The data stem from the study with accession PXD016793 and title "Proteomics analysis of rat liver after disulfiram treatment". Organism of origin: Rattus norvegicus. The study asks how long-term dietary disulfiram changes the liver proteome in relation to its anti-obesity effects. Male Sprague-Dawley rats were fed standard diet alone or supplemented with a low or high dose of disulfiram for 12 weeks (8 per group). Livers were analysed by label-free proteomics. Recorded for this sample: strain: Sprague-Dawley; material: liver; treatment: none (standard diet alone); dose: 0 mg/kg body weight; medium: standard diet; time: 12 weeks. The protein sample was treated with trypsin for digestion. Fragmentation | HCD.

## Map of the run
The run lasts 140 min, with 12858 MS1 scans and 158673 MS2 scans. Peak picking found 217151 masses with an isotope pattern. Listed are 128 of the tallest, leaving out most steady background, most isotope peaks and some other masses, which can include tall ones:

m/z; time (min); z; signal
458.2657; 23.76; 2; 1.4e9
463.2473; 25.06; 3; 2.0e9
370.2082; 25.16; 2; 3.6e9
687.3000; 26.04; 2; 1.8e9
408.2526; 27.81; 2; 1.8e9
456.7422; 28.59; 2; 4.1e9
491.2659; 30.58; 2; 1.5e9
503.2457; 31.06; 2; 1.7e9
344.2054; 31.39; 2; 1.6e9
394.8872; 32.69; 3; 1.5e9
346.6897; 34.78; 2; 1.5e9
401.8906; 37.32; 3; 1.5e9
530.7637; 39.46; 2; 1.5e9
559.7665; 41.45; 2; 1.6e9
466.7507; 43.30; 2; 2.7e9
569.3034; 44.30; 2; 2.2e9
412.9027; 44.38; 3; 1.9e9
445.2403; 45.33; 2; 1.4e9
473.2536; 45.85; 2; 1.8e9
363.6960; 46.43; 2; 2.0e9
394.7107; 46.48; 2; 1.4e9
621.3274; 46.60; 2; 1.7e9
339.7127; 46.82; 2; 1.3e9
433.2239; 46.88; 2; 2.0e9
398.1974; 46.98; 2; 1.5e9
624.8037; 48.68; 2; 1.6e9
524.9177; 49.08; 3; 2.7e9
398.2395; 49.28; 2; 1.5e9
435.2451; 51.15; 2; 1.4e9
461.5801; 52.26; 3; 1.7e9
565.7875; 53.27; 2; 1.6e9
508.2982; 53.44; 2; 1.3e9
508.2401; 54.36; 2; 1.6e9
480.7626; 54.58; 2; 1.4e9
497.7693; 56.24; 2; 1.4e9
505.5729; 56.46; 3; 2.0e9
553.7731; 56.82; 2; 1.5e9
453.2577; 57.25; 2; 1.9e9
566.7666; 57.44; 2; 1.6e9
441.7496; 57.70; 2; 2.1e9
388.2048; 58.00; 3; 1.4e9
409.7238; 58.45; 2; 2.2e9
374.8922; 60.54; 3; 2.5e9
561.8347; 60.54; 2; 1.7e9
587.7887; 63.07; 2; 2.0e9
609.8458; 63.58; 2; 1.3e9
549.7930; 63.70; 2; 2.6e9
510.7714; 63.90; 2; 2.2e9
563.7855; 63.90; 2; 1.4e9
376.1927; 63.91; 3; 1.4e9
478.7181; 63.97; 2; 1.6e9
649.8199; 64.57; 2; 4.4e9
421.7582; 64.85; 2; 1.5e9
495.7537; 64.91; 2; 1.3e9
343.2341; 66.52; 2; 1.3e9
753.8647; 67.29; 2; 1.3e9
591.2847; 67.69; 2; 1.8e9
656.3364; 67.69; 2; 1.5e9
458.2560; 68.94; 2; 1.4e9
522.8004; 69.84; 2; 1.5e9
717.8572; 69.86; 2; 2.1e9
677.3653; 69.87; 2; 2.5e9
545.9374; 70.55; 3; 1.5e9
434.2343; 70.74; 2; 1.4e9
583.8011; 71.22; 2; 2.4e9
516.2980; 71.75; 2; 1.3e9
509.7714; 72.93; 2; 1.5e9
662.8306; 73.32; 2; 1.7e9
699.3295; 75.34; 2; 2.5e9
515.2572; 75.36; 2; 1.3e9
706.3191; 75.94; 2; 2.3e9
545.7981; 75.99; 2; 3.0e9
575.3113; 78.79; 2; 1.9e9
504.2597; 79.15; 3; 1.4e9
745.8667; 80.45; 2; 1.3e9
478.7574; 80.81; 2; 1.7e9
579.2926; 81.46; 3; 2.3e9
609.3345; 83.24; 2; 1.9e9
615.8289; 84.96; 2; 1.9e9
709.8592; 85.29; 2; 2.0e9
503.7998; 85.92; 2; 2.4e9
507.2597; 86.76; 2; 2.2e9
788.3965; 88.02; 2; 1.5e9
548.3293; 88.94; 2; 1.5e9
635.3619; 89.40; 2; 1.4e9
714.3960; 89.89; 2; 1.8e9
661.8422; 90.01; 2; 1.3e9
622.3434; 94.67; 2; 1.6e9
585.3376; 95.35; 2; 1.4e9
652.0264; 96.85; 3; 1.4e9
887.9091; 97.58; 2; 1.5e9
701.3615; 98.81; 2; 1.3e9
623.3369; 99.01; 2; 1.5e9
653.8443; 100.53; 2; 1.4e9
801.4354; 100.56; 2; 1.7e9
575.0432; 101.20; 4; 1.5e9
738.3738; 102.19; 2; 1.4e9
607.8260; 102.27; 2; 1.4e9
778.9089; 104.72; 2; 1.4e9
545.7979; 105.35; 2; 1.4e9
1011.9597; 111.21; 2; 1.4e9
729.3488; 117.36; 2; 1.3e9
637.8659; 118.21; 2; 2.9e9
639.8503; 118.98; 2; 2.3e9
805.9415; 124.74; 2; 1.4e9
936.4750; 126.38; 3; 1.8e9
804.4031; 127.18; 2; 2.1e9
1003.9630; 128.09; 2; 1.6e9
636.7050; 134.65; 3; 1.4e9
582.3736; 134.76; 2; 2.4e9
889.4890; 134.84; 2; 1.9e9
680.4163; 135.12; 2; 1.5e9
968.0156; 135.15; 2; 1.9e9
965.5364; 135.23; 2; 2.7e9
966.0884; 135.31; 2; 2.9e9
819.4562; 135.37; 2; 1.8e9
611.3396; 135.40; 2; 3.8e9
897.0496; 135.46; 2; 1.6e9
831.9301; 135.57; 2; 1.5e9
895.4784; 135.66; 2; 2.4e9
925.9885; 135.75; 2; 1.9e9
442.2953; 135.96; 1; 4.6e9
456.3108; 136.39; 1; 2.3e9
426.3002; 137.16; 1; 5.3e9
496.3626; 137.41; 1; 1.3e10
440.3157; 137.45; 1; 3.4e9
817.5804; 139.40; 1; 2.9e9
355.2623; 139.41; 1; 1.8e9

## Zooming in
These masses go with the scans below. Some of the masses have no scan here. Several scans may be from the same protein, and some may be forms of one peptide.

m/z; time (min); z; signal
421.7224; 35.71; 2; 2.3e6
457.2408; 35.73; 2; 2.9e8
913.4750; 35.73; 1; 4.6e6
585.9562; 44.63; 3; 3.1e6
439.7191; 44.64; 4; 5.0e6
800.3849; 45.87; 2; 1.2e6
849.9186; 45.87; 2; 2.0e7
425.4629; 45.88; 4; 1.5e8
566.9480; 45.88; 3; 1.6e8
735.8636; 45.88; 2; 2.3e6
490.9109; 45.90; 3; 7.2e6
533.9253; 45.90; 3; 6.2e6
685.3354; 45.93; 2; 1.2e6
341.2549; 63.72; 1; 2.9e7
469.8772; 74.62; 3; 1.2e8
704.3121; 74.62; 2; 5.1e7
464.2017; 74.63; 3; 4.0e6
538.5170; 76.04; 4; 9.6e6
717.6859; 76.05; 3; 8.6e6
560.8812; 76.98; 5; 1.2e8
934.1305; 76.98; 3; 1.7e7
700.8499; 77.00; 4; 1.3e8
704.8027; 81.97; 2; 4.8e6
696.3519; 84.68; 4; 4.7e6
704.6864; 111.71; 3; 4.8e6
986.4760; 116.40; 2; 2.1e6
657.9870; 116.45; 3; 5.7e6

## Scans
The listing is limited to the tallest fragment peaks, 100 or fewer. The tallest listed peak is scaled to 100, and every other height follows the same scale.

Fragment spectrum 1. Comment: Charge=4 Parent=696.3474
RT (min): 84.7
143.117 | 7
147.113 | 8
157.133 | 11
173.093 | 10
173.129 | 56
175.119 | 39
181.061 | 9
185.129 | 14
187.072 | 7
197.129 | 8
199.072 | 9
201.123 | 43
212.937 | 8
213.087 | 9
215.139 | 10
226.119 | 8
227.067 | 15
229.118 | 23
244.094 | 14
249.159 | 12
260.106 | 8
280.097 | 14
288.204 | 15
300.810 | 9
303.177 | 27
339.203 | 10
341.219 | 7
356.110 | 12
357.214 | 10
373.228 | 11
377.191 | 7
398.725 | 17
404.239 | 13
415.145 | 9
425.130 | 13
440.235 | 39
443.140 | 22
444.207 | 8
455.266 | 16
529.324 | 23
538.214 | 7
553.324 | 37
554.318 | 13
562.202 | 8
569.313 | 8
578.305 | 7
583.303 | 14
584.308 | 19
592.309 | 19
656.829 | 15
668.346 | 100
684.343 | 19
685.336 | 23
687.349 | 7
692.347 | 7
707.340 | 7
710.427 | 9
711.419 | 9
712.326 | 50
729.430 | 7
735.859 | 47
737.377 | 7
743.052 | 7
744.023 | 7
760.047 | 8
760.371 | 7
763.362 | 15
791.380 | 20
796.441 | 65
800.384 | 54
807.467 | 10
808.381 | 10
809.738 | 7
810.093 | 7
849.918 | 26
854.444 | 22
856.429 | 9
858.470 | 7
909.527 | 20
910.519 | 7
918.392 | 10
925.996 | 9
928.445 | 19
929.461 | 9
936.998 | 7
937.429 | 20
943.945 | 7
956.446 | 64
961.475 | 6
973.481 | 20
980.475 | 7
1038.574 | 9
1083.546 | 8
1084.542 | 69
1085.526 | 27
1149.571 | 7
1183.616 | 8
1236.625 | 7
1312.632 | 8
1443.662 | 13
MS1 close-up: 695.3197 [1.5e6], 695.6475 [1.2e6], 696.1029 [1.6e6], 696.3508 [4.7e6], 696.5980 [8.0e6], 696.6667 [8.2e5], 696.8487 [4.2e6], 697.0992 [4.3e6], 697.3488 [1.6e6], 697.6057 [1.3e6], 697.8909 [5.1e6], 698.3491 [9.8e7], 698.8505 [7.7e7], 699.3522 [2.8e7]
Identified fragments:
ion	m/z
y5	668.346
b9	1084.542
y6	796.441
b8	956.446
internal SI-CO	173.129
y13²⁺	800.384
b6	712.326
y12²⁺	735.859
internal SI	201.123
y1	175.119
y3	440.235
y4	553.324
y2	303.177
y14²⁺	849.918
internal VE	229.118
y11²⁺	685.336
internal RPFK	529.324
b4	443.140
y7	909.527
b16²⁺	937.429
y9²⁺	584.308
b10²⁺	592.309
y6²⁺	398.725
y7²⁺	455.266
b2	227.067
b11²⁺	656.829
b10-H2O²⁺	583.303
b4-H2O	425.130
b3	356.110
b14²⁺	808.381
internal KVE	357.214
internal KVE-H2O	339.203
a2	199.072
y8	1038.574
a4	415.145
b10	1183.616
b19³⁺	744.023
y18³⁺	743.052
b5-H2O	538.214
Hits: {"[Glu->pyro-Glu]-EDESIRPFKVETSDEEIKDLHQR": "moderate, 75%"}
From: Epoxide hydrolase 1 (Ephx1, P07687), if the peptide is right

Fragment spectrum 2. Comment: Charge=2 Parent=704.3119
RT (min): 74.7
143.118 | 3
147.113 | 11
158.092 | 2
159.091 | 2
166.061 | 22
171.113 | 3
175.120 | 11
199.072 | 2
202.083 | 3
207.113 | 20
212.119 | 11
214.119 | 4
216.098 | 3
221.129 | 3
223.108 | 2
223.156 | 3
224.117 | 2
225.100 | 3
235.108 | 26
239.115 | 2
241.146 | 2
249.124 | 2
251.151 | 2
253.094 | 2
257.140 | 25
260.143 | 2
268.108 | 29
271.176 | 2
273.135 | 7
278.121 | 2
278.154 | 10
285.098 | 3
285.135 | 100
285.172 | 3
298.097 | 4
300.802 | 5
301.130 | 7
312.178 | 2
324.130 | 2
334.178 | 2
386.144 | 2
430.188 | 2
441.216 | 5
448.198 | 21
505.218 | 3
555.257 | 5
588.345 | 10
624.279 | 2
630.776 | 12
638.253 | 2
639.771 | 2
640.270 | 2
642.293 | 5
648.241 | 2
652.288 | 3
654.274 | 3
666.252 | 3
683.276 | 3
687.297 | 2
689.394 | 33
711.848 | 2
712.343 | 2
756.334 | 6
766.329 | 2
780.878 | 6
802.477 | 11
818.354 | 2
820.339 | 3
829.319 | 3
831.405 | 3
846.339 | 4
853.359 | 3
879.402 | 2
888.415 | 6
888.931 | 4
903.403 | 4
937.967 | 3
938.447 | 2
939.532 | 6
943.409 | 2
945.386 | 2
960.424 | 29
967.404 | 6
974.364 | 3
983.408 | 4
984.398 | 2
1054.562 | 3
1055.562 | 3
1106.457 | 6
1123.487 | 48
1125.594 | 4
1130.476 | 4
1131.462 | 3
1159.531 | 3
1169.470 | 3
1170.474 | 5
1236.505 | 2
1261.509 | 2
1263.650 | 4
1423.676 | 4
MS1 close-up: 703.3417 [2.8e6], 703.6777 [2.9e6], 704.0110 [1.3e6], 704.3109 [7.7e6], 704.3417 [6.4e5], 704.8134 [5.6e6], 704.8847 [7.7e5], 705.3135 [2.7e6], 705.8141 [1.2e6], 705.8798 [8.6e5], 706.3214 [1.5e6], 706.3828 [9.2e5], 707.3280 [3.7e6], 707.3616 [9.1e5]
Identified fragments:
ion	m/z
b2	285.135
y9	1123.487
y8	960.424
a2	257.140
b3	448.198
y10²⁺	630.776
y1	147.113
y2	278.154
internal HY-CO	273.135
internal HY	301.130
y9-NH3	1106.457
b8	967.404
y6	756.334
y4	555.257
y3	441.216
y5	642.293
y7	903.403
b9	1130.476
internal NS	202.083
b5	652.288
b4	505.218
b7	853.359
b6	766.329
b3-H2O	430.188
b10	1261.509
y5-H2O	624.279
y2-H2O	260.143
Hits: {"FHYGFNSNYMK": "very high, 99%"}
From: Epoxide hydrolase 1 (Ephx1, P07687)

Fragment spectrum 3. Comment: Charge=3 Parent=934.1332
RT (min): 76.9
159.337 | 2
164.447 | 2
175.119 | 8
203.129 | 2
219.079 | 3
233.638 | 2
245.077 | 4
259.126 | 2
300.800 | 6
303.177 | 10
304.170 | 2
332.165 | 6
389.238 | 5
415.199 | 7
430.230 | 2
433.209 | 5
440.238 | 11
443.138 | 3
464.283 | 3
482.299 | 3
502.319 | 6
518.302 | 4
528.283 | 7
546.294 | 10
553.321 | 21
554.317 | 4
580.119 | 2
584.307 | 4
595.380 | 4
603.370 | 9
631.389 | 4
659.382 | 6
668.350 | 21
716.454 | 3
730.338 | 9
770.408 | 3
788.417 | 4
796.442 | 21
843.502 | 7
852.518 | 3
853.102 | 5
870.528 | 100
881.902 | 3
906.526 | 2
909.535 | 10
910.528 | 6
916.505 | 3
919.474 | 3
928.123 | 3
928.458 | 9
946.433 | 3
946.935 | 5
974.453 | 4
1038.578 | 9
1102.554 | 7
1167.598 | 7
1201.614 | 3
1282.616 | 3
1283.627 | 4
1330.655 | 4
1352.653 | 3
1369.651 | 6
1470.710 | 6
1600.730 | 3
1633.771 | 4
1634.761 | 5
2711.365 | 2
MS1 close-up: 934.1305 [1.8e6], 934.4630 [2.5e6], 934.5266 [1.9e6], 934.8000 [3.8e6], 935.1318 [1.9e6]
Identified fragments:
ion	m/z
y6	796.442
y4	553.321
y5	668.350
y3	440.238
y7	909.535
y2	303.177
y8	1038.578
b6	730.338
precursor-NH3³⁺	928.458
y1	175.119
y9	1167.598
b9	1102.554
y12	1470.710
y11	1369.651
b16²⁺ 13C	946.935
b14 13C	1634.761
b2	245.077
y9²⁺	584.307
b8	974.453
b11	1330.655
b14	1633.771
y10 13C	1283.627
b16²⁺	946.433
y10	1282.616
precursor-H2O³⁺	928.123
b4-H2O	443.138
b15²⁺	881.902
y11-NH3	1352.653
b10	1201.614
Hits: {"EDESIRPFKVETSDEEIKDLHQR": "very high, 99%"}
From: Epoxide hydrolase 1 (Ephx1, P07687)

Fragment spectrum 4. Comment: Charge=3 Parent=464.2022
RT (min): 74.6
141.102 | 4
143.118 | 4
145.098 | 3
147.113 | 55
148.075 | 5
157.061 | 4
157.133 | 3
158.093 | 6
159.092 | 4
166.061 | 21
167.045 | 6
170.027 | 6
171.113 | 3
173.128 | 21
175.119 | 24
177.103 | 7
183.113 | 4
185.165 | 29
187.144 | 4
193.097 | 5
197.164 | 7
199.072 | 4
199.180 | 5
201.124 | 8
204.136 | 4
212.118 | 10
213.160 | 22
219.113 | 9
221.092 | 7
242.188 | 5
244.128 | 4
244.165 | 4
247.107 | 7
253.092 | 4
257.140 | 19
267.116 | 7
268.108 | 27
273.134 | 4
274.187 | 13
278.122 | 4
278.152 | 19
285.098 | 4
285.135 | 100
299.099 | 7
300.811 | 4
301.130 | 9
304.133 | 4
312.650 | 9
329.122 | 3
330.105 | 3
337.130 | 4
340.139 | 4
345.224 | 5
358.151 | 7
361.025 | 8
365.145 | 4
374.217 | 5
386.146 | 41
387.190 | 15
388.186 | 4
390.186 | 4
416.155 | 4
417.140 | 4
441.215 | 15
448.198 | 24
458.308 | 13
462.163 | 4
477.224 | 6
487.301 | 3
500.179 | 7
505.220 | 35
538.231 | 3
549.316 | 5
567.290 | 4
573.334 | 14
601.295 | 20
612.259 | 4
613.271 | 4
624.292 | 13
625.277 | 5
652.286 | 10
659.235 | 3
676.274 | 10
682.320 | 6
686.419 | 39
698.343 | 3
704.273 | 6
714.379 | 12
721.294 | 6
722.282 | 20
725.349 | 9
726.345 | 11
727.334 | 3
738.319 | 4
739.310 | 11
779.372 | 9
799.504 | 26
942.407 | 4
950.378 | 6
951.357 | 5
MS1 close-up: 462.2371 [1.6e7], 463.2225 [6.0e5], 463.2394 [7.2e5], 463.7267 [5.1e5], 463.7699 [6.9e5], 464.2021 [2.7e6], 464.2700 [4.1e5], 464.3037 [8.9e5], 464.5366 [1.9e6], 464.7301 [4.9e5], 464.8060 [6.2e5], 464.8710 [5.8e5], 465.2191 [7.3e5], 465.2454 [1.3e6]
Identified fragments:
ion	m/z
b2	285.135
y1	147.113
b4	505.220
b3	448.198
y6-NH3	722.282
y2	278.152
a2	257.140
y3	441.215
a5	624.292
y6	739.310
b5	652.286
internal N[Ammonia-loss]SN	299.099
internal HYG	358.151
a4	477.224
y6-H2O	721.294
b8	950.378
internal SNY	365.145
internal N[Ammonia-loss]SNY	462.163
y4-NH3	538.231
Hits: {"FHYGFN[Ammonia-loss]SNYMK": "low, 45%", "FHYGFNSN[Ammonia-loss]YMK": "very low, 30%"}
The site of the modification is ambiguous.
From: Epoxide hydrolase 1 (Ephx1, P07687), if the peptide is right

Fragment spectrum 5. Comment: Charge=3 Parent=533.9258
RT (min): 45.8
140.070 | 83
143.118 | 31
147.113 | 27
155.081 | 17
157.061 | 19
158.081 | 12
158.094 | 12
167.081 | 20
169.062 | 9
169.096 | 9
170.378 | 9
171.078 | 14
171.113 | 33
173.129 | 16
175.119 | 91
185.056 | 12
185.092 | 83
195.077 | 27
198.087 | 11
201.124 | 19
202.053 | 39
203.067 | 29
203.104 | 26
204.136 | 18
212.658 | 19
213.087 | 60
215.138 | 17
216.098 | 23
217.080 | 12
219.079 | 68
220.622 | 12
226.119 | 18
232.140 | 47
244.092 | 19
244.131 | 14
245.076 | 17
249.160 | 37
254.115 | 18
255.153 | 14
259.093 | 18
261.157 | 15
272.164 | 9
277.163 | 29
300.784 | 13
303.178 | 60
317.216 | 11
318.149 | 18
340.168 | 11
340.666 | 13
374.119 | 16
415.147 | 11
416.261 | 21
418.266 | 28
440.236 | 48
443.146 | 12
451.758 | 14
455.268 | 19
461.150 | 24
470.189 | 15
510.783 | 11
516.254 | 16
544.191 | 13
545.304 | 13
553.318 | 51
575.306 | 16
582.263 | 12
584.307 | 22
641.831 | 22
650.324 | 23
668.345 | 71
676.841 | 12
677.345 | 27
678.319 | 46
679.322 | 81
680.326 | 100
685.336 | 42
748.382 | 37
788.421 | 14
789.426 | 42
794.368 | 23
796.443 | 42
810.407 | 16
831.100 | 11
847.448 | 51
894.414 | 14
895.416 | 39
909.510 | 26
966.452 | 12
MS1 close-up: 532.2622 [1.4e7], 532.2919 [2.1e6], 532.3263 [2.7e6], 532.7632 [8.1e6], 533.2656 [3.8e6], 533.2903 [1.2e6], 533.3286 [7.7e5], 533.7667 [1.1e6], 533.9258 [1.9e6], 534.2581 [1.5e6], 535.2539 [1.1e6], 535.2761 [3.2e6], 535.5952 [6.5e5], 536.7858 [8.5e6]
Against scan 3, this peptide measures about 1200.62 Da lighter. Recurring here: that scan's y1, y2, y3, y4, y5, y6 and y9²⁺.
Identified fragments:
ion	m/z
y1	175.119
y5	668.345
y2	303.178
b2-H2O	213.087
y4	553.318
y3	440.236
y6	796.443
y11²⁺	685.336
y4²⁺	277.163
a2	203.104
internal SDEE	461.150
y9²⁺	584.307
y10²⁺	641.831
y7²⁺	455.268
y9-H2O²⁺	575.306
internal DEE	374.119
b5-H2O	544.191
y3²⁺	220.622
y1-NH3	158.094
y8-H2O²⁺	510.783
b4-H2O	415.147
Hits: {"ETSDEEIKDLHQR": "very high, 99%"}
From: Epoxide hydrolase 1 (Ephx1, P07687)

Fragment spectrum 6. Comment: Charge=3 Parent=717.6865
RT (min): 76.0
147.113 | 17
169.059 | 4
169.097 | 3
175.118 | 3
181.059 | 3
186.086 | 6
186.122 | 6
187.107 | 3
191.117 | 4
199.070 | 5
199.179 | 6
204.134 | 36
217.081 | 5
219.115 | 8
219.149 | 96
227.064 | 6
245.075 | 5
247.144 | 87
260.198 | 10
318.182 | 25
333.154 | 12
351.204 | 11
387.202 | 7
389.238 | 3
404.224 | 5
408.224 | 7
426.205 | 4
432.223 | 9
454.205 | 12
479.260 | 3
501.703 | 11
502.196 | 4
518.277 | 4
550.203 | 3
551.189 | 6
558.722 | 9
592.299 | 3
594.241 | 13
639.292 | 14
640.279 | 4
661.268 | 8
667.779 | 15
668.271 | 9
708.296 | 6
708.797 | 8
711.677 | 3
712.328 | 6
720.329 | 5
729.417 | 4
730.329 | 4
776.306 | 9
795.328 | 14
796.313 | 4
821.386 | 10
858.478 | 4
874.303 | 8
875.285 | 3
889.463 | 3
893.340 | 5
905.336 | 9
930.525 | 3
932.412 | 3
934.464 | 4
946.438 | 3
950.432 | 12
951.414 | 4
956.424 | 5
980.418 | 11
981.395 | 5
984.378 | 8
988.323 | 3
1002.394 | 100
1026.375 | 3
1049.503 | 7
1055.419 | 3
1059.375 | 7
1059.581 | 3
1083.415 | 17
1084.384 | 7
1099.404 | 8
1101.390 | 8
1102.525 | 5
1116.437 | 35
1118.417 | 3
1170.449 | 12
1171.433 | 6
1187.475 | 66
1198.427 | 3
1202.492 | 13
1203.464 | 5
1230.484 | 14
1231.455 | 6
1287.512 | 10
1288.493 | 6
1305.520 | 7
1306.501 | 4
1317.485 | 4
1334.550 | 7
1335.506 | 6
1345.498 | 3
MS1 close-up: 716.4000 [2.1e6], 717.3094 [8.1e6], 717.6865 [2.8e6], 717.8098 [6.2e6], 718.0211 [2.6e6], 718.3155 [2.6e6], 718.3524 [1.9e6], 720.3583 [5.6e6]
Relative to scan 3, the neutral mass is about 649.34 Da lighter. The peaks in common include that scan's b2, b6 and b16²⁺. Shifted by that mass: that scan's y7 to 260.198 (y2 here), y8 to 389.238 (y3 here), y12 to 821.386 (y7 here).
Identified fragments:
ion	m/z
y1	147.113
y8	950.432
y2	260.198
y7	821.386
y9	1049.503
b2-H2O	227.064
b6-H2O	712.328
b2	245.075
a2	217.081
y6	720.329
b6	730.329
y4	518.277
precursor-H2O³⁺	711.677
b10-H2O²⁺	592.299
y8-H2O	932.412
b16²⁺	946.438
y15²⁺	889.463
y3	389.238
Hits: {"EDESIRPFKVETSDEEIK": "high, 90%"}
From: Epoxide hydrolase 1 (Ephx1, P07687)

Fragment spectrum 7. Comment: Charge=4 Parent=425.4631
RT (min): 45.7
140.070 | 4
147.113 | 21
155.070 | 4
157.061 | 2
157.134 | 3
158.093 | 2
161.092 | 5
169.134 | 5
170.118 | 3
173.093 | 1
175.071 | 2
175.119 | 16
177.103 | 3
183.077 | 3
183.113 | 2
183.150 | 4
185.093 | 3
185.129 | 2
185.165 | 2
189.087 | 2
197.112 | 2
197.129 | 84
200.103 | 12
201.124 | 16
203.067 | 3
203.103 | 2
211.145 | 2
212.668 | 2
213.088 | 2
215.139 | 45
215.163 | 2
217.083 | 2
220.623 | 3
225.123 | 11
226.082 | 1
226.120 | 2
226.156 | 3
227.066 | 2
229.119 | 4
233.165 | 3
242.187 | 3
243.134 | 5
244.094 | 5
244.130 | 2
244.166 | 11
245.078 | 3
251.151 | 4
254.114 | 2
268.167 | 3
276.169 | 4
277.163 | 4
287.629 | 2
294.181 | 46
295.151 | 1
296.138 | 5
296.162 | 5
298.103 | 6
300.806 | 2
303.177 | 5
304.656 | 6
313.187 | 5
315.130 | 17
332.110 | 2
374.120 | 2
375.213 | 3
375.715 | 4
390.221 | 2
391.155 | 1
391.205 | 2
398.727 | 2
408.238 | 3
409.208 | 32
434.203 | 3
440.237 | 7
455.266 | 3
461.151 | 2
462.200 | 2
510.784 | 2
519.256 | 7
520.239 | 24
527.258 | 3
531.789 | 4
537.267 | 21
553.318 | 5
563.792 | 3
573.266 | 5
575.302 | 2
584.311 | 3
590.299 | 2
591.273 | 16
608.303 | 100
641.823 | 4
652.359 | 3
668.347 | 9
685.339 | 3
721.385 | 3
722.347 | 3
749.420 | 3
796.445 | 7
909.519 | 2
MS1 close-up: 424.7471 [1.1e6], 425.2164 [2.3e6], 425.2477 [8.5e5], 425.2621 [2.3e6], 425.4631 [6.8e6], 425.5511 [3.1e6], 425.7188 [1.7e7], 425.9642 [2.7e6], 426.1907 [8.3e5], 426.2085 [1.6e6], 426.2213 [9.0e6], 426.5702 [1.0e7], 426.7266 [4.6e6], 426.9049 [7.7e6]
Relative to scan 5, the neutral mass is about 99.07 Da heavier. The two peak together, so the shorter may have broken off the longer in the ion source. Shared peaks include scan 5's y4, y4²⁺, y5, y6, y7²⁺, y9²⁺, y10²⁺ and y11²⁺.
Identified fragments:
ion	m/z
y1	175.119
a2	201.124
y5	668.347
y6	796.445
y3	440.237
y4	553.318
y2	303.177
b2	229.119
y4²⁺	277.163
y10²⁺	641.823
y9²⁺	584.311
y11²⁺	685.339
y3²⁺	220.623
y7²⁺	455.266
y6²⁺	398.727
y7	909.519
y9-H2O²⁺	575.302
y8-H2O²⁺	510.784
y1-NH3	158.093
Hits: {"VETSDEEIKDLHQR": "high, 90%"}
From: Epoxide hydrolase 1 (Ephx1, P07687)

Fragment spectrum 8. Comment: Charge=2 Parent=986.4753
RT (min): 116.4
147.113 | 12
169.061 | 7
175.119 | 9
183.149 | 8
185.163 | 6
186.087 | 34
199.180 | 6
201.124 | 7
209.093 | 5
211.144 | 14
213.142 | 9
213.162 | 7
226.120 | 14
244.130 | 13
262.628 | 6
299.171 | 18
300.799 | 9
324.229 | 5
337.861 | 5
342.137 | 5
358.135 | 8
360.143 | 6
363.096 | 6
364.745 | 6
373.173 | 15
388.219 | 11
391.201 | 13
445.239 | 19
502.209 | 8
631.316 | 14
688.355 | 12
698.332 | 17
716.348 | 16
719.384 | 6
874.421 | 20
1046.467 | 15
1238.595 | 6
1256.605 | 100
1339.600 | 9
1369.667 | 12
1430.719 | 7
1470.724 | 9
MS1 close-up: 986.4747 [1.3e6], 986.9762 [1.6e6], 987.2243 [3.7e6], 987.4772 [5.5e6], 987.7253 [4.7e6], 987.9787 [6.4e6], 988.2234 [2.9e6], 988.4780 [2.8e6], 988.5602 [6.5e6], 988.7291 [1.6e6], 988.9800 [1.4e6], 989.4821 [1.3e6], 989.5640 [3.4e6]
Identified fragments:
ion	m/z
y12	1256.605
y8	874.421
y5	445.239
b6-H2O	698.332
b6	716.348
b3	373.173
y10	1046.467
b2-H2O	226.120
y6	631.316
internal LP	211.144
b2	244.130
y1	147.113
y13	1369.667
a6	688.355
y4	388.219
y14	1470.724
b4	502.209
internal LP-CO	183.149
y12-H2O	1238.595
internal LPL	324.229
Hits: {"DKEETLPLGDGWWGPGSK": "very high, 99%"}
From: Epoxide hydrolase 1 (Ephx1, P07687)

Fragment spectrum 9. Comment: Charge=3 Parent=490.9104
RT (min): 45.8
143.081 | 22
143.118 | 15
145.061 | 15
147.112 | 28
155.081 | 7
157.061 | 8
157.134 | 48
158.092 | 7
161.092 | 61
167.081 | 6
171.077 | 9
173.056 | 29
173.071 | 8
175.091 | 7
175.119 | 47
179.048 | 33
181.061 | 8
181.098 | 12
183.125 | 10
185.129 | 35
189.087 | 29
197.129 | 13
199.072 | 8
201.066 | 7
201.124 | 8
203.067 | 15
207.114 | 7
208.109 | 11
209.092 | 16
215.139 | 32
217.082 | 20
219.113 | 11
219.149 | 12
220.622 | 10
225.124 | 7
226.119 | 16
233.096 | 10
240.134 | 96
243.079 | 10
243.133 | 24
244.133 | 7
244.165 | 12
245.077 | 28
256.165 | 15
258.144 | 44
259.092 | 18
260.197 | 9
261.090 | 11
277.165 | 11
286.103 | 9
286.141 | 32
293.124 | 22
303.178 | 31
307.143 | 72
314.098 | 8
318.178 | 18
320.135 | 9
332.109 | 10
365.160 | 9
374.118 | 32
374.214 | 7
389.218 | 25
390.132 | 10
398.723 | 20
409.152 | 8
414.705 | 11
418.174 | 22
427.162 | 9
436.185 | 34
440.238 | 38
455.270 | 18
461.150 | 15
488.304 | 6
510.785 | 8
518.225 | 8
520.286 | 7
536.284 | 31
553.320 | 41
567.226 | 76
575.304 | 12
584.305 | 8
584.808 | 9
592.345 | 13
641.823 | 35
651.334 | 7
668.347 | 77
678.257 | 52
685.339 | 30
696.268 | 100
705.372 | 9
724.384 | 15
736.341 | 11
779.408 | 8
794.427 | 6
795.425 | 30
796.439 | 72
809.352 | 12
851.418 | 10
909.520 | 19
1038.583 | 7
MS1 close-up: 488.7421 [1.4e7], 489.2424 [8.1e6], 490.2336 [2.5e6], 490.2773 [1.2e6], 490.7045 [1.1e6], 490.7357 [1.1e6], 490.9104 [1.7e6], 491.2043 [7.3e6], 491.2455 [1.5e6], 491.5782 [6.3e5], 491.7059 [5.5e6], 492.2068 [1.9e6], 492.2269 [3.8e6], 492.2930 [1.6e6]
Compared with scan 5, the neutral mass is about 129.05 Da lighter. The two peak together, so the shorter may have broken off the longer in the ion source. Recurring here: that scan's y4, y4²⁺, y5, y6, y7²⁺, y9²⁺, y10²⁺ and y11²⁺.
Identified fragments:
ion	m/z
y5	668.347
y6	796.439
a2	161.092
y1	175.119
y4	553.320
y3	440.238
y10²⁺	641.823
internal DEE	374.118
y4-NH3	536.284
y2	303.178
y11²⁺	685.339
b2	189.087
y6²⁺	398.723
y7	909.520
y7²⁺	455.270
internal SDEE	461.150
y9-H2O²⁺	575.304
y4²⁺	277.165
y3²⁺	220.622
internal SDE	332.109
b2-H2O	171.077
y9²⁺ 13C	584.808
b3-H2O	286.103
y8-H2O²⁺	510.785
y6-NH3	779.408
y9²⁺	584.305
internal SDE-H2O	314.098
y5-NH3	651.334
y1-NH3	158.092
y8	1038.583
Hits: {"TSDEEIKDLHQR": "very high, 99%"}
From: Epoxide hydrolase 1 (Ephx1, P07687)

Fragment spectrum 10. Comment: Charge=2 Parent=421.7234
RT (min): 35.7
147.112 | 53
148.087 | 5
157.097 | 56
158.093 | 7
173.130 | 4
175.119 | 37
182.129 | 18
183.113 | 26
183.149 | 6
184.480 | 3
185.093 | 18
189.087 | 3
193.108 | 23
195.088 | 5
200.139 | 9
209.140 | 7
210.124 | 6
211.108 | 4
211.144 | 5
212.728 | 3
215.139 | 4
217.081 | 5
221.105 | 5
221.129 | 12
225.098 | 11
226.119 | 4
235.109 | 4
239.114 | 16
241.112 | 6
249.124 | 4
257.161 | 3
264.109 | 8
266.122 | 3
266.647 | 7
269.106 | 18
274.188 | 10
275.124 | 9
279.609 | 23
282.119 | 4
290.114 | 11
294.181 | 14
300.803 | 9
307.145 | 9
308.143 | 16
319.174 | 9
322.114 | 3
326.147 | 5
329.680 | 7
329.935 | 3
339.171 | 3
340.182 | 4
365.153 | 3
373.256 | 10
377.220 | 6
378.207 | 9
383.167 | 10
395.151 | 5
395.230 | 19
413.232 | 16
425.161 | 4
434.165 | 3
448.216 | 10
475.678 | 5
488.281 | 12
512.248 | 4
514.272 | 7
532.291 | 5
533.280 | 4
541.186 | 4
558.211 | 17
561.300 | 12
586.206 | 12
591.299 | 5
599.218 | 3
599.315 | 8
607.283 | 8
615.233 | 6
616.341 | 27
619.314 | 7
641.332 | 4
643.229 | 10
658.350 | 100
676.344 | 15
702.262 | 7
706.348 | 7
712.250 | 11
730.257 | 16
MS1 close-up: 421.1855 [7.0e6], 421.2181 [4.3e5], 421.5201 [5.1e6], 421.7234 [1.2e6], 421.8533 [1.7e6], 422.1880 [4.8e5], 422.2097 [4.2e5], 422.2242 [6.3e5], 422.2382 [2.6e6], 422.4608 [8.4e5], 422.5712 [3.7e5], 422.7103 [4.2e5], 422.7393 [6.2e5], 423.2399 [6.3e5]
Identified fragments:
ion	m/z
y6	658.350
a2	157.097
y1	175.119
b4	395.230
b2	185.093
y5	561.300
y4	448.216
y7²⁺	378.207
y3	319.174
y1-NH3	158.093
y6²⁺	329.680
b4-H2O	377.220
y6-NH3	641.332
Hits: {"SPPLEGSR": "very high, 99%"}
From: Epoxide hydrolase 1 (Ephx1, P07687)

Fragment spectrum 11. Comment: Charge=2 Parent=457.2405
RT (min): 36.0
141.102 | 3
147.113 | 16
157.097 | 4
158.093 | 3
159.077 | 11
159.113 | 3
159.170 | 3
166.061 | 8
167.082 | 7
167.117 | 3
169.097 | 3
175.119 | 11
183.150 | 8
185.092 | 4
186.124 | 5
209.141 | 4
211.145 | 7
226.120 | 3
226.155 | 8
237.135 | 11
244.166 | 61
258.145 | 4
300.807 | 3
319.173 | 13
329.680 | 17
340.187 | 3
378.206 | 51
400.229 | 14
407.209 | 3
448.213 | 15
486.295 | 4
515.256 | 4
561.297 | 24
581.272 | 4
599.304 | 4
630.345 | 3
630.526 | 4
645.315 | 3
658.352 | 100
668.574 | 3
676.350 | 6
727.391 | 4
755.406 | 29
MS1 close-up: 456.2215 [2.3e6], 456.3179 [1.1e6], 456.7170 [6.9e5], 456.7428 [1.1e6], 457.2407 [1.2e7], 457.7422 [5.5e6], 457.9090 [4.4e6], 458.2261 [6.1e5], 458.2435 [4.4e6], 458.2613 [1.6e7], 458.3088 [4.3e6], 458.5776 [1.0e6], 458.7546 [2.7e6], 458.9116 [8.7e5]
Against scan 10, this peptide measures about 71.03 Da heavier. The two peak together, so the shorter may have broken off the longer in the ion source. Recurring here: that scan's y1, y3, y4, y5, y6, y6²⁺ and y7²⁺.
Identified fragments:
ion	m/z
y6	658.352
y7²⁺	378.206
y7	755.406
y5	561.297
y6²⁺	329.680
y4	448.213
y3	319.173
y1	175.119
b2	159.077
internal PL-CO	183.150
internal PL	211.145
internal SP-H2O	167.082
internal SP	185.092
internal SP-CO	157.097
internal PLE	340.187
y1-NH3	158.093
Hits: {"ASPPLEGSR": "very high, 99%"}
From: Epoxide hydrolase 1 (Ephx1, P07687)

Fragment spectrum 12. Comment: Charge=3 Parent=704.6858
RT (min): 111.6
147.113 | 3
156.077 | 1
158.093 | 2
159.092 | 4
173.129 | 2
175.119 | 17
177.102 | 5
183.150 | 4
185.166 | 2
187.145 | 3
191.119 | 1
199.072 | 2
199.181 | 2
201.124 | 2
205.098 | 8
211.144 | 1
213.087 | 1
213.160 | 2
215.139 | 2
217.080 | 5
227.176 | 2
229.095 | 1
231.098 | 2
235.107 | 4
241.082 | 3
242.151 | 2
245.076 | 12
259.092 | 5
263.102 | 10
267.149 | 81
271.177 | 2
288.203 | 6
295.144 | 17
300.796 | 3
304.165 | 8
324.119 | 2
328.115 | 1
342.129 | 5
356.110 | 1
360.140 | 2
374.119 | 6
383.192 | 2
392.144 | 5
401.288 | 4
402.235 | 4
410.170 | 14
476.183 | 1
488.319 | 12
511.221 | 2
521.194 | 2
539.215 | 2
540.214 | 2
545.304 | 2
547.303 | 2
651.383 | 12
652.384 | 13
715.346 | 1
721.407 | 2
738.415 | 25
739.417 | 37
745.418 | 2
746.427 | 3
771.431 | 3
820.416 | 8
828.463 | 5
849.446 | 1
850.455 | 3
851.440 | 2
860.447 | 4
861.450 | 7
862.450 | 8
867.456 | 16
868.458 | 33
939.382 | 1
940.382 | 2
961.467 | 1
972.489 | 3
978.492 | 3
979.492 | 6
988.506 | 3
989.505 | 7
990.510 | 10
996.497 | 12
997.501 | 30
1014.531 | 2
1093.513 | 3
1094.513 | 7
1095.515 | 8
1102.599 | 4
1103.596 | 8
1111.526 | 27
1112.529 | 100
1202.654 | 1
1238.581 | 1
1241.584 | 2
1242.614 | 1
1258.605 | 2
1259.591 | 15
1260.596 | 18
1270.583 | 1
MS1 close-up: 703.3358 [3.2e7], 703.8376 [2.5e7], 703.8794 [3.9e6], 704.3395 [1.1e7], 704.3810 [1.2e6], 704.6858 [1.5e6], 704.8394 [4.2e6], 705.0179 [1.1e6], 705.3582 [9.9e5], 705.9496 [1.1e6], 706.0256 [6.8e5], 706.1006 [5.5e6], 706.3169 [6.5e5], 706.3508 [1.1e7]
Identified fragments:
ion	m/z
y10-NH3	997.501
y16²⁺	820.416
y9	828.463
b3-H2O	342.129
b2	259.092
immonium W	159.092
y4	402.235
y8	771.431
y1	147.113
b2-H2O	241.082
y10	1014.531
y2-NH3	201.124
b3	360.140
a2	231.098
y14²⁺	715.346
Hits: {"EETLPLGDGWWGPGSKPSAK": "high, 90%"}
From: Epoxide hydrolase 1 (Ephx1, P07687)
Probably mixed in: FFDEESYSLLR, 2+, precursor 703.34. Ions: y1 175.119, y2 288.203, b2 295.144, y3 401.288, b3 410.170, y4 488.319, b4 539.215, y5 651.383, y6 738.415, y7 867.456, y8 996.497, y9 1111.526

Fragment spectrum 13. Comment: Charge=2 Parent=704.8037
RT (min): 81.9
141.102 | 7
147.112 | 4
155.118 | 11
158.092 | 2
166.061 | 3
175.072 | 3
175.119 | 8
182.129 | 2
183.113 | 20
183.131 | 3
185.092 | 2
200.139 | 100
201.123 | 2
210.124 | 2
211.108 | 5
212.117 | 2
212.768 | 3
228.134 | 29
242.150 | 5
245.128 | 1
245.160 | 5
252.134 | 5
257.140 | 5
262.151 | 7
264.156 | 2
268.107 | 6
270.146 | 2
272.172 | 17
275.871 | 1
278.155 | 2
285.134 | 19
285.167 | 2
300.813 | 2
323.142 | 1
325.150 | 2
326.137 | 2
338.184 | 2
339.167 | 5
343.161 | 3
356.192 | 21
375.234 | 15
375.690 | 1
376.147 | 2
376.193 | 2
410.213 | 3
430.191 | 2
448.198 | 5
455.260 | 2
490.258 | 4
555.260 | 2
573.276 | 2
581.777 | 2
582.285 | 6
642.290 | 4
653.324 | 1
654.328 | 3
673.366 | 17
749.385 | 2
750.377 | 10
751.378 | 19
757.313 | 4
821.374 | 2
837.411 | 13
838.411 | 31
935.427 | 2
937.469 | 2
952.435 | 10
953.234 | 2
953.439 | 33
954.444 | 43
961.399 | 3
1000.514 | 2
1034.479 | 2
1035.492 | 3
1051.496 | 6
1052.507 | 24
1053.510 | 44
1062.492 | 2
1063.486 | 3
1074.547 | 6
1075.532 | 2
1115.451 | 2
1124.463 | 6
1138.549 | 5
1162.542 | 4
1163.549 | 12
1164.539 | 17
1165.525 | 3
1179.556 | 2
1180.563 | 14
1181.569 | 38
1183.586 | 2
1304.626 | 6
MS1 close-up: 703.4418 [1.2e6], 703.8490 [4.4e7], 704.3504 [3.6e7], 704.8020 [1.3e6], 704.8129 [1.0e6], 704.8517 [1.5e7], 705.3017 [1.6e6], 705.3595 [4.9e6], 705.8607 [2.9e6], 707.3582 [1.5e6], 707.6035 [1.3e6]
Against scan 2, the neutral mass is about 0.98 Da heavier. Recurring here: that scan's b2, b3, y1, y2, y4 and y5. Shifted by that mass: that scan's y6 to 757.313, y8 to 961.399, y9 to 1124.463.
Identified fragments:
ion	m/z
b2	285.134
y9	1124.463
a2	257.140
b3	448.198
y5	642.290
y6	757.313
y1	147.112
y8	961.399
b3-H2O	430.191
y2	278.155
y4	555.260
Hits: {"FHYGFN[Deamidated]SNYMK": "moderate, 80%"}
From: Epoxide hydrolase 1 (Ephx1, P07687), if the peptide is right

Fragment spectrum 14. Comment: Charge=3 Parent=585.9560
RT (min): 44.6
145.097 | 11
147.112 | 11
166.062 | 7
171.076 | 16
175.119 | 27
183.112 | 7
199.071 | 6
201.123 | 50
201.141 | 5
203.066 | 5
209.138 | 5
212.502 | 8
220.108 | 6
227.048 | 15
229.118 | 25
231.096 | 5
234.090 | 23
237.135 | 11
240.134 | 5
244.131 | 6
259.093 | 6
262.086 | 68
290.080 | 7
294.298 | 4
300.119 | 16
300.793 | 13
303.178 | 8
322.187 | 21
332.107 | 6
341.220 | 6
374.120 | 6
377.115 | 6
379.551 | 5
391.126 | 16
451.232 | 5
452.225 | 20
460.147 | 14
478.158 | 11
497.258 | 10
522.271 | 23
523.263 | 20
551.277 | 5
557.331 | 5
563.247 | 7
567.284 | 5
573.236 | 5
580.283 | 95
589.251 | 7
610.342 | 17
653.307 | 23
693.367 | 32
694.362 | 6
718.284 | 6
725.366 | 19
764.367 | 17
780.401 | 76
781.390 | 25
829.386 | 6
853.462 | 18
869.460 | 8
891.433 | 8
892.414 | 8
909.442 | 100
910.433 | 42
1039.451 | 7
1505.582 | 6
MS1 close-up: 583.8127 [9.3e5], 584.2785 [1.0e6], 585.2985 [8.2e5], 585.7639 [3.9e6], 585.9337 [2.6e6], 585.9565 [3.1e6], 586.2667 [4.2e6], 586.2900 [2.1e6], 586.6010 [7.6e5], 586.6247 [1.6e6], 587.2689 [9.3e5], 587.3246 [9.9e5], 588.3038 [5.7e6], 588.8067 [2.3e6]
Against scan 7, the neutral mass is about 57.02 Da heavier. The peaks in common include that scan's b2, y1 and y2. Shifted by that mass: that scan's y3 to 497.258, y4 to 610.342, y5 to 725.366, y6 to 853.462.
Identified fragments:
ion	m/z
precursor-NH3³⁺	580.283
a2	201.123
y1	175.119
b2	229.118
y5	725.366
y6	853.462
y12²⁺	764.367
y4	610.342
y3	497.258
y2	303.178
internal DEE	374.120
internal SDE	332.107
Hits: {"VETSDEEIKDLH[Carbamidomethyl]QR": "high, 90%"}
From: Epoxide hydrolase 1 (Ephx1, P07687)

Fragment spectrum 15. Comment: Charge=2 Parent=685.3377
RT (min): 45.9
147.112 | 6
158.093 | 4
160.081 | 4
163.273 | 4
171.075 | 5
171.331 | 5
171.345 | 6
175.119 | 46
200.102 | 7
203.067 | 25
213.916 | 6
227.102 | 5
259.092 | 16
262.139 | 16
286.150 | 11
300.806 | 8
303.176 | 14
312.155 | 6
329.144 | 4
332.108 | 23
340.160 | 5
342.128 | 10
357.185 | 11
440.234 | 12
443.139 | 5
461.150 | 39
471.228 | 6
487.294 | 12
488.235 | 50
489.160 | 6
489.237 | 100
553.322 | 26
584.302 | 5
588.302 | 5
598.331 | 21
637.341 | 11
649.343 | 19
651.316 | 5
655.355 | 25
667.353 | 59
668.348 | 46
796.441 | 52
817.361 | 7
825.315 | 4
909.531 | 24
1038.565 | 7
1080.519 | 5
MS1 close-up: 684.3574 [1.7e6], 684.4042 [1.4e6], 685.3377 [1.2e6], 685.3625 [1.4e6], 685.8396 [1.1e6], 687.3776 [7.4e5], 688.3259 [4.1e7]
Relative to scan 9, this peptide measures about 101.05 Da lighter. The two peak together, so the shorter may have broken off the longer in the ion source. Recurring here: that scan's y2, y3, y4, y5, y6, y7, y8 and y9²⁺.
Identified fragments:
ion	m/z
y6	796.441
y5	668.348
y1	175.119
b4	461.150
y4	553.322
b2	203.067
y7	909.531
b3	332.108
internal EE	259.092
y2	303.176
y3	440.234
y2-NH3	286.150
b7	817.361
y8	1038.565
b4-H2O	443.139
y9²⁺	584.302
y5-NH3	651.316
y1-NH3	158.093
Hits: {"SDEEIKDLHQR": "very high, 99%"}
From: Epoxide hydrolase 1 (Ephx1, P07687)

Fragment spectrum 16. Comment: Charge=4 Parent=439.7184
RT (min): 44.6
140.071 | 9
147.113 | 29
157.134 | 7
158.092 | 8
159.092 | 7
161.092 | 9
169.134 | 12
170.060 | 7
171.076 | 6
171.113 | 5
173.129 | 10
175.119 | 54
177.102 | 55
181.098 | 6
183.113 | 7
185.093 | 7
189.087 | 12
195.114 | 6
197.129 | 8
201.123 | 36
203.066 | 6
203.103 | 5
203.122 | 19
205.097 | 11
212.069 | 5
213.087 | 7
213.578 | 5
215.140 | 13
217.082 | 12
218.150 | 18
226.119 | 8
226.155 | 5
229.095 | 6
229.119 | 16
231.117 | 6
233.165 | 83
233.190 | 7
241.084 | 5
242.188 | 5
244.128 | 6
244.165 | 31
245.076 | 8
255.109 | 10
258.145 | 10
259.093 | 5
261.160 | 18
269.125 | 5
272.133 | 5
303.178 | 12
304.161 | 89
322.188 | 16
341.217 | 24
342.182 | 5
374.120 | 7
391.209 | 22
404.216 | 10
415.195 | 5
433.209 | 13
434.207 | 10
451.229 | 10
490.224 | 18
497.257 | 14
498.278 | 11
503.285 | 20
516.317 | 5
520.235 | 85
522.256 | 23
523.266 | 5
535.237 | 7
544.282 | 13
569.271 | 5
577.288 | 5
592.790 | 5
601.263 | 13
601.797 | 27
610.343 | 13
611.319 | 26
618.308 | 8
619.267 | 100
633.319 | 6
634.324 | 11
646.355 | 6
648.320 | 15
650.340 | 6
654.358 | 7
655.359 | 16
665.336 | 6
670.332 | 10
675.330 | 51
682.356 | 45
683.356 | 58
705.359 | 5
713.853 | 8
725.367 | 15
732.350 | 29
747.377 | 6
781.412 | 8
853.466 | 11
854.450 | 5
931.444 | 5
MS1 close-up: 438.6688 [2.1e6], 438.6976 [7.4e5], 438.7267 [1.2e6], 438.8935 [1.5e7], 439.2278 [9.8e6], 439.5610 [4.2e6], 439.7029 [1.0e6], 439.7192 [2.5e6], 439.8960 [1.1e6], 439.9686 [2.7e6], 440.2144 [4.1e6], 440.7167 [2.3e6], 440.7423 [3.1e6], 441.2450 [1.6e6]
Identified fragments:
ion	m/z
y1	175.119
a2	201.123
b2	229.119
y5	725.367
y3	497.257
y4	610.343
y2	303.178
y6	853.466
y10²⁺	670.332
y1-NH3	158.092
y11²⁺	713.853
Hits: {"VETSDEEIKDLH[Carbamidomethyl]QR": "low, 40%"}
From: Epoxide hydrolase 1 (Ephx1, P07687), if the peptide is right

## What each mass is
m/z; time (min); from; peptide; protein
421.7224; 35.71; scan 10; SPPLEGSR; Ephx1
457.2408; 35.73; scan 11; ASPPLEGSR; Ephx1
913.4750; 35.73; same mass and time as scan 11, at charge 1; ASPPLEGSR; Ephx1
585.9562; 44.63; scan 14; VETSDEEIKDLH[Carbamidomethyl]QR; Ephx1
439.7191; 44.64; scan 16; VETSDEEIKDLH[Carbamidomethyl]QR (only a guess); Ephx1, if the peptide is right
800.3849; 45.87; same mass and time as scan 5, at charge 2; ETSDEEIKDLHQR; Ephx1
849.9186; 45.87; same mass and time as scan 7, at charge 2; VETSDEEIKDLHQR; Ephx1
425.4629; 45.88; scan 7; VETSDEEIKDLHQR; Ephx1
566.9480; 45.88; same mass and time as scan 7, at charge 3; VETSDEEIKDLHQR; Ephx1
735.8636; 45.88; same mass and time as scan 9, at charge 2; TSDEEIKDLHQR; Ephx1
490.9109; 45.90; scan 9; TSDEEIKDLHQR; Ephx1
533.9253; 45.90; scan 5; ETSDEEIKDLHQR; Ephx1
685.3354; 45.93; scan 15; SDEEIKDLHQR; Ephx1
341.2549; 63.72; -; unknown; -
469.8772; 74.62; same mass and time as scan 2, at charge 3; FHYGFNSNYMK; Ephx1
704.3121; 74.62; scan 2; FHYGFNSNYMK; Ephx1
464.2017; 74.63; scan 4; FHYGFN[Ammonia-loss]SNYMK (only a guess); Ephx1, if the peptide is right
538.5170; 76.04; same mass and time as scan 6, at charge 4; EDESIRPFKVETSDEEIK; Ephx1
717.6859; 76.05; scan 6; EDESIRPFKVETSDEEIK; Ephx1
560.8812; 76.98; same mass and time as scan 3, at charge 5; EDESIRPFKVETSDEEIKDLHQR; Ephx1
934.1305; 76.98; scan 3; EDESIRPFKVETSDEEIKDLHQR; Ephx1
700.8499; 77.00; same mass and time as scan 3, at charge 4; EDESIRPFKVETSDEEIKDLHQR; Ephx1
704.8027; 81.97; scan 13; FHYGFN[Deamidated]SNYMK (uncertain); Ephx1, if the peptide is right
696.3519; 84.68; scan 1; [Glu->pyro-Glu]-EDESIRPFKVETSDEEIKDLHQR (uncertain); Ephx1, if the peptide is right
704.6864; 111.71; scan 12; EETLPLGDGWWGPGSKPSAK; Ephx1
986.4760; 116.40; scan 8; DKEETLPLGDGWWGPGSK; Ephx1
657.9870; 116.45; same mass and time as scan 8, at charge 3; DKEETLPLGDGWWGPGSK; Ephx1

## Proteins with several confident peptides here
- Scans 2, 3, 5, 6, 7, 8, 9, 10, 11, 12, 14 and 15: 11 peptides of Epoxide hydrolase 1 (Ephx1, P07687). These scans cover residues 22-66 and 72-91 of its 455 residues. Scans 1, 4, 13 and 16 may belong here too.